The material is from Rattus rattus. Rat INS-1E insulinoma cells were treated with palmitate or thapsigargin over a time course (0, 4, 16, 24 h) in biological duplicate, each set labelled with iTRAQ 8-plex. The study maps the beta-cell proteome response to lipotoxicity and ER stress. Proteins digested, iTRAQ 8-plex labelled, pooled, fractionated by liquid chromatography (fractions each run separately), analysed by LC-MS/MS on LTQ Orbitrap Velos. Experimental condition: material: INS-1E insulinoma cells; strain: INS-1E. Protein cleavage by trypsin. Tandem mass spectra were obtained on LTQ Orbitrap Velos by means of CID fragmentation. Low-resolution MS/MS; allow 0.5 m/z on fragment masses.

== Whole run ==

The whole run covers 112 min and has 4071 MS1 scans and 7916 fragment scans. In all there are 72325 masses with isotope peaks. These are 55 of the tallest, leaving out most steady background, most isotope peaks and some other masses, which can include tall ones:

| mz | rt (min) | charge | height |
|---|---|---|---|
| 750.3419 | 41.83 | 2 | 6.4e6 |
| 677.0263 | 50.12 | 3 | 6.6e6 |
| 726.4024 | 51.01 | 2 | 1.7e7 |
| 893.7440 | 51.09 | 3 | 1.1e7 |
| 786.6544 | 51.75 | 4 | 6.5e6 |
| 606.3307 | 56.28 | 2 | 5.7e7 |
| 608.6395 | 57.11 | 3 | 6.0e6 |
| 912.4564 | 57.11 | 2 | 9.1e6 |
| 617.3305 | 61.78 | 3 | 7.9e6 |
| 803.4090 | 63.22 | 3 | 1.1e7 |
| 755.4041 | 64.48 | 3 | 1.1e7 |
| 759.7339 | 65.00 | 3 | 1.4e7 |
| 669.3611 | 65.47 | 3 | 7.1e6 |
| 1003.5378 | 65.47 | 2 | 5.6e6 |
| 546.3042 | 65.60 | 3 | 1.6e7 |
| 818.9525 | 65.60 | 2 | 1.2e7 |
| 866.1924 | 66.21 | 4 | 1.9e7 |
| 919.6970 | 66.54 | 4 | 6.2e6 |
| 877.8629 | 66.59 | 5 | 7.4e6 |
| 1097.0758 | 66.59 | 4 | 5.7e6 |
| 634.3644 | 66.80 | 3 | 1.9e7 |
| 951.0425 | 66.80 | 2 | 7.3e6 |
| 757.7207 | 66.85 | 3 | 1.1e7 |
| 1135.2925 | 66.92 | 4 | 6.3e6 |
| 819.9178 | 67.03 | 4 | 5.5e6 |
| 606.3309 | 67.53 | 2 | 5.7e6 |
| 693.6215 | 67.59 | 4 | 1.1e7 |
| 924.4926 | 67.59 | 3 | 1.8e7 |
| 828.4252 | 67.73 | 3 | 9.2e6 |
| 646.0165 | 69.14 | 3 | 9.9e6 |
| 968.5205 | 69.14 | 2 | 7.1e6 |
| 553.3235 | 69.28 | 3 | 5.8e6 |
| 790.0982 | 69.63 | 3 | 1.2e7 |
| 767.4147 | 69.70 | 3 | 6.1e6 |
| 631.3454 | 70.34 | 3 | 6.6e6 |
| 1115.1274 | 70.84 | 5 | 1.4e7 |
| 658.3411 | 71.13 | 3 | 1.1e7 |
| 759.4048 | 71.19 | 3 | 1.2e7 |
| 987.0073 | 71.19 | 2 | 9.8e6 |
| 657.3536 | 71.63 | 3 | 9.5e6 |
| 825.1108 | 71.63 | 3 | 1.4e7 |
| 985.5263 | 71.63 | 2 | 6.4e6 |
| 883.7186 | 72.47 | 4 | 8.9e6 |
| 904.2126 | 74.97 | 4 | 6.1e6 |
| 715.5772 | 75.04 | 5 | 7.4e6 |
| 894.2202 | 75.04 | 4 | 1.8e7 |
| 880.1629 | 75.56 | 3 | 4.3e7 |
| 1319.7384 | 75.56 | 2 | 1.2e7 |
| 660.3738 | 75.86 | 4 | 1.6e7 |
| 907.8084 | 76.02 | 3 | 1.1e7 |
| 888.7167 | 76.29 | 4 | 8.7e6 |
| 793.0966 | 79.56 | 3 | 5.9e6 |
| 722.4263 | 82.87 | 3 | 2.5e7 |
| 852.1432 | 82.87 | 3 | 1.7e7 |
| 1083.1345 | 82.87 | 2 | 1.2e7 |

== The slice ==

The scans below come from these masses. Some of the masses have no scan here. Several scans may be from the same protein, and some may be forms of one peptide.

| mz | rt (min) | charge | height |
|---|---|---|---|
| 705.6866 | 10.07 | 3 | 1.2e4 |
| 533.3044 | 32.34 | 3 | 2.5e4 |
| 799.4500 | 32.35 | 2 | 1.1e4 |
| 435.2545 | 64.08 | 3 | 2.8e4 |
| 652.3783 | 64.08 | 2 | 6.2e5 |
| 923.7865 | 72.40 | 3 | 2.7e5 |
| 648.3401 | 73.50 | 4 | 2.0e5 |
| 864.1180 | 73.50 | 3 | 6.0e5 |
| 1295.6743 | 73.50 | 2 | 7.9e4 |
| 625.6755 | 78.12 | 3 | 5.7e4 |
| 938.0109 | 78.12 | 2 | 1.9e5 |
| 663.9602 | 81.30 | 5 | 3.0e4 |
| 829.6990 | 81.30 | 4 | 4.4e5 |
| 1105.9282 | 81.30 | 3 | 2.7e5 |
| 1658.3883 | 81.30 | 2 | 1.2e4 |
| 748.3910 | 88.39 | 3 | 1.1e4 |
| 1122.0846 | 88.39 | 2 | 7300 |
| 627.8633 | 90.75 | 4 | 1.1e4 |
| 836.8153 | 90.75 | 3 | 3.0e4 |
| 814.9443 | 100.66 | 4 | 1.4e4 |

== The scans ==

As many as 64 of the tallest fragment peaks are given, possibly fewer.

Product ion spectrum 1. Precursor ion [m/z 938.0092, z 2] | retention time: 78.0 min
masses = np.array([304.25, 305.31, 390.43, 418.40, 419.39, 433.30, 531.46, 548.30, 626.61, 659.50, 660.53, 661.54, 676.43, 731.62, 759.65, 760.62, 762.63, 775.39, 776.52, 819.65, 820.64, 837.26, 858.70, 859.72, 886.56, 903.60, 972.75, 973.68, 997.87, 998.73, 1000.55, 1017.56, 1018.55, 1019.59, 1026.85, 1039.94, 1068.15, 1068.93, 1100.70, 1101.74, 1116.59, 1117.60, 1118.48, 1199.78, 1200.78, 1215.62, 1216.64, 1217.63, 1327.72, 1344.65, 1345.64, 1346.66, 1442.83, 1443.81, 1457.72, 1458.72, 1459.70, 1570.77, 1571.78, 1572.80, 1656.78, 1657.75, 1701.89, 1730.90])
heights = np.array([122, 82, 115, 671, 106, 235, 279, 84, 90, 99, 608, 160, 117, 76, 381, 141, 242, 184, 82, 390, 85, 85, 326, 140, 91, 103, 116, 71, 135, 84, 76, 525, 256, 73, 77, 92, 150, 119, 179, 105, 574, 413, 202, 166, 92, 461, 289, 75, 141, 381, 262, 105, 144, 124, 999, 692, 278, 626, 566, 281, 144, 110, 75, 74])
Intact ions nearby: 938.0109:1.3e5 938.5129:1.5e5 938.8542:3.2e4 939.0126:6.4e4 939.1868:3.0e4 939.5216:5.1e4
ID: [iTRAQ8plex]-ILEVVNQVQDEER
Confidence: 0.99
Competing matches: n/a
From: Endonuclease domain containing 1 (Endod1, D3ZIP8, Rattus norvegicus)
Labelled peaks: y12 at 1457.72, y12 isotope at 1458.72, b1 at 418.40, b3 at 660.53, y9 at 1116.59, y8 at 1017.56, y10 at 1215.62, y9 isotope at 1117.60, b4 at 759.65, y11 at 1344.65, b5 at 858.70, y10 isotope at 1216.64, b2 at 531.46, y11 isotope at 1345.64, y8 isotope at 1018.55, y3 at 433.30, y6 at 775.39, b7 at 1100.70, b8 at 1199.78, b3 isotope at 661.54, b10 at 1442.83, b4 isotope at 760.62, y11-NH3 or b9 at 1327.72, b5 isotope at 859.72, b10 isotope at 1443.81, y2 at 304.25, y5 at 676.43, b6 at 972.75, a1 at 390.43, b1 isotope at 419.39, b7 isotope at 1101.74, y7 at 903.60, b8 isotope at 1200.78, y4 at 548.30, y6 isotope at 776.52, y8-NH3 at 1000.55, a4 at 731.62, b6 isotope at 973.68

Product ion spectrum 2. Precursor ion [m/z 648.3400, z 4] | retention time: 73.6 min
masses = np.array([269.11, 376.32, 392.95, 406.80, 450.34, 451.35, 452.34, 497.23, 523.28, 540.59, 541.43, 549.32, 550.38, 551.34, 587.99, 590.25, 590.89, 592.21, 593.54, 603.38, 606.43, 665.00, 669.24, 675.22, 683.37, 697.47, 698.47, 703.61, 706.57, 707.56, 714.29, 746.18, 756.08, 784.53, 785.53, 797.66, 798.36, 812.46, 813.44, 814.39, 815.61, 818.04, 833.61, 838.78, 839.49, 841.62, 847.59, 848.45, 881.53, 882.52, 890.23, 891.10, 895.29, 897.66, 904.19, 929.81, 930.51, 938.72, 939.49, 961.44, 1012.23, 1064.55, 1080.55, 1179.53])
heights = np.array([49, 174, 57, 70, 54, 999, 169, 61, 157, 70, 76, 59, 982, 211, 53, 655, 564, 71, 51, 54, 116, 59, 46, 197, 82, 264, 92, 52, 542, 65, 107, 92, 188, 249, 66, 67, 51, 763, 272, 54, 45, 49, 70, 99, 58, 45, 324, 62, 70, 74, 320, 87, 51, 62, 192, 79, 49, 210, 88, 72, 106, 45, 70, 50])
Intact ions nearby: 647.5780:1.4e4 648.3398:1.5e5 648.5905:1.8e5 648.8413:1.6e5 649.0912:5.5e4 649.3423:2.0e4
ID: [iTRAQ8plex]-AFC[Carbamidomethyl]EPGNVENN[Deamidated]GVLSFVK[iTRAQ8plex]
Confidence: 0.75
Competing matches: [iTRAQ8plex]-AFC[Carbamidomethyl]EPGNVEN[Deamidated]NGVLSFVK[iTRAQ8plex], 0.15
From: Tyrosine--tRNA ligase, cytoplasmic (Yars1, Q4KM49, Rattus norvegicus)
Labelled peaks, taking the likeliest candidate: y1 at 451.35, y2 at 550.38, b4 at 812.46, y10++ at 706.57, b13++ at 847.59, y14++ at 890.23, b4 isotope at 813.44, y3 at 697.47, y4 at 784.53, y2 isotope at 551.34, b15-H2O++ at 938.72, b14++ at 904.19, y11++ at 756.08, b1 at 376.32, y1 isotope at 452.34, b2 at 523.28, b16-H2O++ at 1012.23, y3 isotope at 698.47, b3 at 683.37, b7 at 1080.55, y4 isotope at 785.53, y5 at 897.66, y4++ at 392.95, b8 at 1179.53, y13++ at 841.62

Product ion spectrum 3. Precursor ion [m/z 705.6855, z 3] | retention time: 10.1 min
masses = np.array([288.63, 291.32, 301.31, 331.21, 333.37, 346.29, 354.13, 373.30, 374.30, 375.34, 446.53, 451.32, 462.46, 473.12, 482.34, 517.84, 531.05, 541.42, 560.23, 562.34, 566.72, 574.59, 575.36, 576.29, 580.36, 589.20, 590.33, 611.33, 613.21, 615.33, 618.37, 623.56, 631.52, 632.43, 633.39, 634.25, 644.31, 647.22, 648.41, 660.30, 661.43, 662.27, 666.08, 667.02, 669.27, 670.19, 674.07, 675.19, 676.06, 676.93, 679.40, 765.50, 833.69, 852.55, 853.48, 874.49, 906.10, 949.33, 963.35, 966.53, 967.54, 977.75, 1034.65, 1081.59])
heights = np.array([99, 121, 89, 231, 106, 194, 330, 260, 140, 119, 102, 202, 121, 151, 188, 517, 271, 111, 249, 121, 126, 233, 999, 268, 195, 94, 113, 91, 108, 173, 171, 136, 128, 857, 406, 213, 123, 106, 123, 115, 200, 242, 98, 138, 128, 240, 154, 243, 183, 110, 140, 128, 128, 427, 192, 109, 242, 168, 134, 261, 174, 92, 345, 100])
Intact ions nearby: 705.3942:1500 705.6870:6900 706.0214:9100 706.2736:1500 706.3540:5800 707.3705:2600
ID: [iTRAQ8plex]-RDDNSAAN[Deamidated]NSANEK[iTRAQ8plex]
Confidence: 0.50
Competing matches: [iTRAQ8plex]-RDDNSAANN[Deamidated]SANEK[iTRAQ8plex], 0.50
From: Eukaryotic translation initiation factor 4 gamma 2 (Eif4g2, A0ABZ3NNC4, Rattus norvegicus)
Labelled peaks, taking the likeliest candidate: b8++ at 575.36, b9++ at 632.43, b7++ at 517.84, y5 at 852.55, b7 at 1034.65, y6 at 966.53, y1 at 451.32, y2 at 580.36, b3++ at 346.29, y5 isotope at 853.48, b6++ at 482.34, y6 isotope at 967.54, y4 at 765.50, y2-H2O at 562.34, y7++ at 541.42, b5-H2O at 874.49, y7 at 1081.59

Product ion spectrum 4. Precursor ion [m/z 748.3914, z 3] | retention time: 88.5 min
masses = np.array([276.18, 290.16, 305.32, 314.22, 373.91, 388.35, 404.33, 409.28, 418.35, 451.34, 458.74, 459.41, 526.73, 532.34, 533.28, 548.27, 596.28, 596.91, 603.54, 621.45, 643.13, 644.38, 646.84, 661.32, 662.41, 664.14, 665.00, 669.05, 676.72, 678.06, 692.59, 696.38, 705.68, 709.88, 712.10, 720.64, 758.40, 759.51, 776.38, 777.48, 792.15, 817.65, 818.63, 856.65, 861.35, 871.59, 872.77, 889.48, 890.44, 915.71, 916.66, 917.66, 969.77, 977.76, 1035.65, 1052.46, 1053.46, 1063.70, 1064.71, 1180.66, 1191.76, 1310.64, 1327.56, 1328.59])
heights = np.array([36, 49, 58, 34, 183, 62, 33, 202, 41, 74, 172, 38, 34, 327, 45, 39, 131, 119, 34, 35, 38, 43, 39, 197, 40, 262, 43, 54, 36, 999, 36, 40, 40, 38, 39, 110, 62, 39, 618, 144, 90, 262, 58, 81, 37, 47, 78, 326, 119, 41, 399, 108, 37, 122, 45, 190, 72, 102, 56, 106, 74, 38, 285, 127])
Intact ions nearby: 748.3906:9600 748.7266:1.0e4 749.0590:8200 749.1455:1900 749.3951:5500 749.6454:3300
ID: [Acetyl]-SALK[iTRAQ8plex]AVFQYIDENQDR
Confidence: 0.99
Competing matches: n/a
From: Cytosolic non-specific dipeptidase (Cndp2, Q6Q0N1, Rattus norvegicus)
Labelled peaks: b9++ at 678.06, y6 at 776.38, b6 at 916.66, y4 at 532.34, y7 at 889.48, y10 at 1327.56, b5 at 817.65, y10++ at 664.14, b5++ at 409.28, y5 at 661.32, y8 at 1052.46, b4++ at 373.91, b6++ at 458.74, y6 isotope at 777.48, b8++ at 596.28, y10 isotope at 1328.59, b14++ at 977.76, y7 isotope at 890.44, b6 isotope at 917.66, y9 at 1180.66, b7 at 1063.70, b11++ at 792.15, b12++ at 856.65, b8 at 1191.76, y8 isotope at 1053.46, y6-H2O at 758.40, b5 isotope at 818.63, b7 isotope at 1064.71, b9-H2O++ at 669.05, y2 at 290.16, y4 isotope at 533.28, y3 at 418.35, y5 isotope at 662.41, y6-H2O isotope at 759.51, y10-NH3 at 1310.64, y8++ at 526.73, b3 at 314.22

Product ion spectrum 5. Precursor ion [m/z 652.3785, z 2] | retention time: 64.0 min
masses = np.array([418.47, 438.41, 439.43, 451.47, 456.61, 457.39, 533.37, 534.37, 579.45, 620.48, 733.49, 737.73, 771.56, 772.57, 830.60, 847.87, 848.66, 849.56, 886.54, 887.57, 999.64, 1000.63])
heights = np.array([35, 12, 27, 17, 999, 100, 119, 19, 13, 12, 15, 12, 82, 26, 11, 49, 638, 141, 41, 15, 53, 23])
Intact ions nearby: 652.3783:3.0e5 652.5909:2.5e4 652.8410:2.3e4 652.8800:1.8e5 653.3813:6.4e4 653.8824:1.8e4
ID: [iTRAQ8plex]-LDSIDPALR
Confidence: 0.99
Competing matches: n/a
From: ATPase family AAA domain-containing protein 2 (Atad2, A0A8I5ZNS1, Rattus norvegicus)
Labelled peaks: y4 at 456.61, b5 at 848.66, b5 isotope at 849.56, b2 at 533.37, y7 at 771.56, b7-NH3 at 999.64, y8 at 886.54, b1 at 418.47, y4-NH3 at 439.43, y7 isotope at 772.57, b7-NH3 isotope at 1000.63, b2 isotope at 534.37, y8 isotope at 887.57, b5-H2O at 830.60

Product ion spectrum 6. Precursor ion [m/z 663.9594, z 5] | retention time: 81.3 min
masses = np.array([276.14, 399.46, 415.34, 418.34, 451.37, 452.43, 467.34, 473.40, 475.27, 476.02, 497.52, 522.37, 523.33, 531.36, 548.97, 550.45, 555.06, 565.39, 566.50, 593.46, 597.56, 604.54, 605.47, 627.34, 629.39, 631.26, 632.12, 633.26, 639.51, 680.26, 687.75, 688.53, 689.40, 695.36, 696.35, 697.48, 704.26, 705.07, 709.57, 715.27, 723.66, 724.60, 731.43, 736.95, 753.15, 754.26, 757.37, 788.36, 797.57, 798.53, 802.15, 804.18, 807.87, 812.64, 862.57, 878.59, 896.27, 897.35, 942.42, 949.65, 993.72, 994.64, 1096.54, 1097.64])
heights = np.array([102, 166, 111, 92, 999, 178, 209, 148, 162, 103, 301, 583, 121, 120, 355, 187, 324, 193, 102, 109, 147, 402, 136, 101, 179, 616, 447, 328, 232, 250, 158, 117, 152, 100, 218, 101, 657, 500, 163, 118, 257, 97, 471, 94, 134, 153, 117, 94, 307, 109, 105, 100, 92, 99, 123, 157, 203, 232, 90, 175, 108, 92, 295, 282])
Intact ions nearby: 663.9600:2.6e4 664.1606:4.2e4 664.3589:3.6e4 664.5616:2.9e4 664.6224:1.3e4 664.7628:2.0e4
ID: [iTRAQ8plex]-VIDVFAM[Oxidation]PQSGTGVSVEAVDPVFQAK[iTRAQ8plex]
Confidence: 0.99
Competing matches: n/a
From: Proteasome (Prosome, macropain) 26S subunit, non-ATPase, 14 (Psmd14, A0A0G2JZJ1, Rattus norvegicus)
Labelled peaks: y1 at 451.37, y2 at 522.37, b4 at 731.43, y8++ or a3 at 604.54, b7++ at 548.97, y7++ at 555.06, y4 at 797.57, y6++ at 497.52, b7 at 1096.54, y1 isotope at 452.43, b6 at 949.65, y4++ at 399.46, b5 or y5-H2O at 878.59, y2 isotope at 523.33, y4 isotope at 798.53, y6 at 993.72, b13++ at 812.64

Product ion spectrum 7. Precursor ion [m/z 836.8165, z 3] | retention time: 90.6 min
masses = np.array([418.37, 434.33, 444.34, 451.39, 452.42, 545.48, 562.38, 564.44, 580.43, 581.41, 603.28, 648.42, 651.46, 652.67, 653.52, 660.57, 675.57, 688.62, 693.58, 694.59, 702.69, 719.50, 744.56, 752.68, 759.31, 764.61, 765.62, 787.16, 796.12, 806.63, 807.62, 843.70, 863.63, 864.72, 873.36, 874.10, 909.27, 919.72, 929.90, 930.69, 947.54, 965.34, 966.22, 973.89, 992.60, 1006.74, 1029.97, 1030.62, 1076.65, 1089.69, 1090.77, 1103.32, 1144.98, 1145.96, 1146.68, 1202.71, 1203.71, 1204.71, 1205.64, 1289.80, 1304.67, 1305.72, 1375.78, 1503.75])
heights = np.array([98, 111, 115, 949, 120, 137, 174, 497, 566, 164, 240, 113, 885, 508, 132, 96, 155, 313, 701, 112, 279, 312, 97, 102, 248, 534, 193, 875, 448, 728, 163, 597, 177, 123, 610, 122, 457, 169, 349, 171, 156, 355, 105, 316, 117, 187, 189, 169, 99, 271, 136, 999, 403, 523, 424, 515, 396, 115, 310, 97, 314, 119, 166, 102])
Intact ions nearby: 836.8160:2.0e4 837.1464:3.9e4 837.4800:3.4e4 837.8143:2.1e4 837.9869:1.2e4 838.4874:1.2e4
ID: [iTRAQ8plex]-LELSDNIISGGLEVLAEK[iTRAQ8plex]
Confidence: 0.99
Competing matches: n/a
From: Acidic leucine-rich nuclear phosphoprotein 32 family member E (Anp32e, Q5XIE0, Rattus norvegicus)
Labelled peaks: y1 at 451.39, y3 at 651.46, b11-H2O++ at 693.58, b14++ at 873.36, y2 at 580.43, y4 at 764.61, b8 at 1202.71, b8 isotope at 1203.71, b16++ at 965.34, b15++ at 929.90, b11++ at 702.69, b7 at 1089.69, b12++ at 759.31, y4 isotope at 765.62, b17++ at 1029.97, y5 at 863.63, y2-H2O at 562.38, y2 isotope at 581.41, b7++ at 545.48, b7 isotope at 1090.77, y5 isotope at 864.72, y1 isotope at 452.42, y6 at 992.60, y1-NH3 at 434.33, b1 at 418.37, b9 at 1289.80, b3 at 660.57

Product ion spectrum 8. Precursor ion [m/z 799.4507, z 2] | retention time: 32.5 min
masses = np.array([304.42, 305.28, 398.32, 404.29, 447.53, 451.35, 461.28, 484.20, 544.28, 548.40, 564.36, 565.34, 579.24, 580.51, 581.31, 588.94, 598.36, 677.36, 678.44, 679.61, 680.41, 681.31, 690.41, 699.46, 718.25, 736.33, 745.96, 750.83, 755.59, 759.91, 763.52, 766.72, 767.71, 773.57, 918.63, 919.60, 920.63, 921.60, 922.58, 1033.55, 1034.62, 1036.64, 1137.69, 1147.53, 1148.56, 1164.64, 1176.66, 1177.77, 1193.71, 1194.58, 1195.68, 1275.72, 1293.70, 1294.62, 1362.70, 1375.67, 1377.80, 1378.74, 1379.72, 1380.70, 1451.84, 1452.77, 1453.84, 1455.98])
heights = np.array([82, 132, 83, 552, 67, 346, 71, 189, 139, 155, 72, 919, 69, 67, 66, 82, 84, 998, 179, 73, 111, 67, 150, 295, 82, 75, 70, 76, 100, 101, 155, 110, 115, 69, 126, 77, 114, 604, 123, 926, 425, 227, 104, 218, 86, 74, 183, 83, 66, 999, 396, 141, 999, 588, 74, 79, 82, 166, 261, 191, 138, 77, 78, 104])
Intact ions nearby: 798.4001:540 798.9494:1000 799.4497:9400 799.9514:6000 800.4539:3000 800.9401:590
ID: [iTRAQ8plex]-VGTDIQDNK[iTRAQ8plex]
Confidence: 0.99
Competing matches: n/a
From: Farnesyl pyrophosphate synthase (Fdps, P05369, Rattus norvegicus)
Labelled peaks: y8 at 1194.58, b4 at 677.36, b7 at 1033.55, y2 at 565.34, y5 at 921.60, b1 at 404.29, b7 isotope at 1034.62, y8 isotope at 1195.68, y1 at 451.35, y6 at 1036.64, b8 at 1147.53, y8-H2O at 1176.66, b4 isotope at 678.44, y2-NH3 at 548.40, b3-H2O at 544.28, b6 at 918.63, y5 isotope at 922.58, y3 at 680.41, y7 at 1137.69, b8 isotope at 1148.56, y8-H2O isotope at 1177.77, y8-H2O++ at 588.94, b6 isotope at 919.60, b2 at 461.28

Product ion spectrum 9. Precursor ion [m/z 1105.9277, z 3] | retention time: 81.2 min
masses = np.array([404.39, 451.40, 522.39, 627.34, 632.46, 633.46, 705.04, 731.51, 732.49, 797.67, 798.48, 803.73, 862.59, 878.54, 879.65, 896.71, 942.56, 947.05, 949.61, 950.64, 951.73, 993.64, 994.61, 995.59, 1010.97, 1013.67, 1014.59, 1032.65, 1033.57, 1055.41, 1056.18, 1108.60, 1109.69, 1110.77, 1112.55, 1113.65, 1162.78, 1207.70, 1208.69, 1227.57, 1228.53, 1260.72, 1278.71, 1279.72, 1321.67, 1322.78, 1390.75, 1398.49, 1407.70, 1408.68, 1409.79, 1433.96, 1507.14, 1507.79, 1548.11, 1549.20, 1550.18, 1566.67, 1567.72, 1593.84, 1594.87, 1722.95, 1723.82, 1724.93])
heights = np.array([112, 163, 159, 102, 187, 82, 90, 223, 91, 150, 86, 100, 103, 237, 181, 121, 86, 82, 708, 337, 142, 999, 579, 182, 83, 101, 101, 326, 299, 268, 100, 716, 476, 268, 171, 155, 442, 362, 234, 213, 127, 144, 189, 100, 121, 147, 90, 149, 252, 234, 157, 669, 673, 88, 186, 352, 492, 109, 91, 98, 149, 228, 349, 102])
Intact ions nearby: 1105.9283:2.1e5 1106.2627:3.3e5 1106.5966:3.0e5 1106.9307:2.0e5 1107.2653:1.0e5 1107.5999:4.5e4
Same neutral mass as scan 6, in a different charge state and at about the same time. Recurring here: that scan's b4, b6, y1, y2 and y6.
ID: [iTRAQ8plex]-VIDVFAM[Oxidation]PQSGTGVSVEAVDPVFQAK[iTRAQ8plex]
Confidence: 0.99
Competing matches: n/a
From: Proteasome (Prosome, macropain) 26S subunit, non-ATPase, 14 (Psmd14, A0A0G2JZJ1, Rattus norvegicus)
Labelled peaks: y6 at 993.64, y7 at 1108.60, b6 at 949.61, y6 isotope at 994.61, y7 isotope at 1109.69, y8 at 1207.70, b6 isotope at 950.64, y10 at 1407.70, b5 at 878.54, y8 isotope at 1208.69, b14 at 1722.95, b4 at 731.51, y9 at 1278.71, b3 or y3-H2O at 632.46, y1 at 451.40, y2 at 522.39, y12++ or y4 at 797.67, b9 at 1321.67, y5 or b15-H2O++ at 896.71, b1 at 404.39, y9 isotope at 1279.72, y12 at 1593.84, b4 isotope at 732.49, b10-H2O or y10-NH3 at 1390.75

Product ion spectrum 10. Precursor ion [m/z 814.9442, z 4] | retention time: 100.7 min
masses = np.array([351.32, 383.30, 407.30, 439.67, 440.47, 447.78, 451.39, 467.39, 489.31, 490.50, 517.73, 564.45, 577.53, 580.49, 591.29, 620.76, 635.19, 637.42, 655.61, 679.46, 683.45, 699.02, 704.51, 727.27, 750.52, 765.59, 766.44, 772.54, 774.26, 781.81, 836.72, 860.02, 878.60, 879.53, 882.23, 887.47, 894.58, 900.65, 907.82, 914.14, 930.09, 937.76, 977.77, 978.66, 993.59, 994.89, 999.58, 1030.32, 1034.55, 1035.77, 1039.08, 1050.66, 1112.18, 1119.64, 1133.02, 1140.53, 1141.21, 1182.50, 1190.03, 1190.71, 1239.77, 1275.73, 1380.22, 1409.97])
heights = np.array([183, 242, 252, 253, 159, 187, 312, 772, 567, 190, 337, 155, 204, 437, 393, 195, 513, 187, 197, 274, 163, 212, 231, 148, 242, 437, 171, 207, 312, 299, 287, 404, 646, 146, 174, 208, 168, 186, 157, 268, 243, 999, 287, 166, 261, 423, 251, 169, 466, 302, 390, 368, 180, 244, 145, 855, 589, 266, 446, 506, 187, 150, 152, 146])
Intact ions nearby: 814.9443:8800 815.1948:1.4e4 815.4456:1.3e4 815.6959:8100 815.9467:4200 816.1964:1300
ID: unidentified

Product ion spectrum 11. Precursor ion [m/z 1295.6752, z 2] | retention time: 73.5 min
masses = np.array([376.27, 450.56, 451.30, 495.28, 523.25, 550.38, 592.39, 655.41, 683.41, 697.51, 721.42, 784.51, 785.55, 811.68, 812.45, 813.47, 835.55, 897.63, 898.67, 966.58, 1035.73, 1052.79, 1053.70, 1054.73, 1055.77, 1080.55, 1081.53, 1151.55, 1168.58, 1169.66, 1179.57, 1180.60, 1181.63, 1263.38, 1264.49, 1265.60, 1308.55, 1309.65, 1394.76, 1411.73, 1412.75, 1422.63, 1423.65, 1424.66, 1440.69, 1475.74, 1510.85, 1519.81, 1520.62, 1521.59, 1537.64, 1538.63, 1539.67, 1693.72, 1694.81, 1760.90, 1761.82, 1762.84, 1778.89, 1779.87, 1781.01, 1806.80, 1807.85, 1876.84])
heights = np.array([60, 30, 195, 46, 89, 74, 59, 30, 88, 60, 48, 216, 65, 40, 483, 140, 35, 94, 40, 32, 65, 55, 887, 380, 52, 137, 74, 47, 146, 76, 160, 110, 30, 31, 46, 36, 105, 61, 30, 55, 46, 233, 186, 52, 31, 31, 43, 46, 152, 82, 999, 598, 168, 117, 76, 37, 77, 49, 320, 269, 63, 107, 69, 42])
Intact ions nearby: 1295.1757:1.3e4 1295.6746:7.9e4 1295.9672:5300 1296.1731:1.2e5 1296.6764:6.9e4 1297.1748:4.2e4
ID: [iTRAQ8plex]-AFC[Carbamidomethyl]EPGNVENN[Deamidated]GVLSFVK[iTRAQ8plex]
Confidence: 0.99
Competing matches: n/a
From: Tyrosine--tRNA ligase, cytoplasmic (Yars1, Q4KM49, Rattus norvegicus)
Labelled peaks: b11 at 1537.64, y7 at 1053.70, b11 isotope at 1538.63, b4 at 812.45, y7 isotope at 1054.73, y14 at 1778.89, y14 isotope at 1779.87, b10 at 1422.63, y4 at 784.51, y1 at 451.30, b10 isotope at 1423.65, b8 at 1179.57, b11-NH3 at 1520.62, y8 at 1168.58, b4 isotope at 813.47, b7 at 1080.55, b13 at 1693.72, b8 isotope at 1180.60, b14 at 1806.80, b9 at 1308.55, y5 at 897.63, b2 at 523.25, b3 at 683.41, b11-NH3 isotope at 1521.59, y14-NH3 at 1761.82, b13 isotope at 1694.81, y8 isotope at 1169.66, y2 at 550.38, b7 isotope at 1081.53, b14 isotope at 1807.85, y4 isotope at 785.55, y7-H2O at 1035.73, b9 isotope at 1309.65, b1 at 376.27, y3 at 697.51, y10 at 1411.73, y14-NH3 isotope at 1762.84, a2 at 495.28, y10 isotope at 1412.75, y11 at 1510.85, b15-NH3 at 1876.84, y5 isotope at 898.67, y14-H2O at 1760.90, b6 at 966.58, a3 at 655.41, y10-NH3 at 1394.76

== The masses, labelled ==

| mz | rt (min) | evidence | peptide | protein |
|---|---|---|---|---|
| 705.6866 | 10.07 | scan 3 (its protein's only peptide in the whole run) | [iTRAQ8plex]-RDDNSAAN[Deamidated]NSANEK[iTRAQ8plex] (site uncertain) | Eif4g2 (rests on one peptide) |
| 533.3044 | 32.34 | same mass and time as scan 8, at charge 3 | [iTRAQ8plex]-VGTDIQDNK[iTRAQ8plex] | Fdps |
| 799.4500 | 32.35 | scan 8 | [iTRAQ8plex]-VGTDIQDNK[iTRAQ8plex] | Fdps |
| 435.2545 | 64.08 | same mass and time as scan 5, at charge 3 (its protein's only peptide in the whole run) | [iTRAQ8plex]-LDSIDPALR | Atad2 (rests on one peptide) |
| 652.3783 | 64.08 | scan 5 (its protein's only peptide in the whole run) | [iTRAQ8plex]-LDSIDPALR | Atad2 (rests on one peptide) |
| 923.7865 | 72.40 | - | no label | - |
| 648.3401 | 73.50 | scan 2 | [iTRAQ8plex]-AFC[Carbamidomethyl]EPGNVENN[Deamidated]GVLSFVK[iTRAQ8plex] (uncertain) | Yars1 |
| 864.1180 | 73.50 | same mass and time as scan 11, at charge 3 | [iTRAQ8plex]-AFC[Carbamidomethyl]EPGNVENN[Deamidated]GVLSFVK[iTRAQ8plex] | Yars1 |
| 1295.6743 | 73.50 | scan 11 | [iTRAQ8plex]-AFC[Carbamidomethyl]EPGNVENN[Deamidated]GVLSFVK[iTRAQ8plex] | Yars1 |
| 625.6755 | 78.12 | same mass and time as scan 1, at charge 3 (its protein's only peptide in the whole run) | [iTRAQ8plex]-ILEVVNQVQDEER | Endod1 (rests on one peptide) |
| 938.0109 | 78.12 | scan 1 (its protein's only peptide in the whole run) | [iTRAQ8plex]-ILEVVNQVQDEER | Endod1 (rests on one peptide) |
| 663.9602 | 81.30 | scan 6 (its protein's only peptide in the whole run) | [iTRAQ8plex]-VIDVFAM[Oxidation]PQSGTGVSVEAVDPVFQAK[iTRAQ8plex] | Psmd14 (rests on one peptide) |
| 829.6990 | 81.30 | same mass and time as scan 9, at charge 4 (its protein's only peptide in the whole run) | [iTRAQ8plex]-VIDVFAM[Oxidation]PQSGTGVSVEAVDPVFQAK[iTRAQ8plex] | Psmd14 (rests on one peptide) |
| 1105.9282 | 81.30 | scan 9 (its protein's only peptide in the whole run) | [iTRAQ8plex]-VIDVFAM[Oxidation]PQSGTGVSVEAVDPVFQAK[iTRAQ8plex] | Psmd14 (rests on one peptide) |
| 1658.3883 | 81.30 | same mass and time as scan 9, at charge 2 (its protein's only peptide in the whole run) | [iTRAQ8plex]-VIDVFAM[Oxidation]PQSGTGVSVEAVDPVFQAK[iTRAQ8plex] | Psmd14 (rests on one peptide) |
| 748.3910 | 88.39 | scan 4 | [Acetyl]-SALK[iTRAQ8plex]AVFQYIDENQDR | Cndp2 |
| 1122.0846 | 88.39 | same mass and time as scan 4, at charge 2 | [Acetyl]-SALK[iTRAQ8plex]AVFQYIDENQDR | Cndp2 |
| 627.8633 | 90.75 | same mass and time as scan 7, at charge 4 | [iTRAQ8plex]-LELSDNIISGGLEVLAEK[iTRAQ8plex] | Anp32e |
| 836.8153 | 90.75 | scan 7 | [iTRAQ8plex]-LELSDNIISGGLEVLAEK[iTRAQ8plex] | Anp32e |
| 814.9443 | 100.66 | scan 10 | no label | - |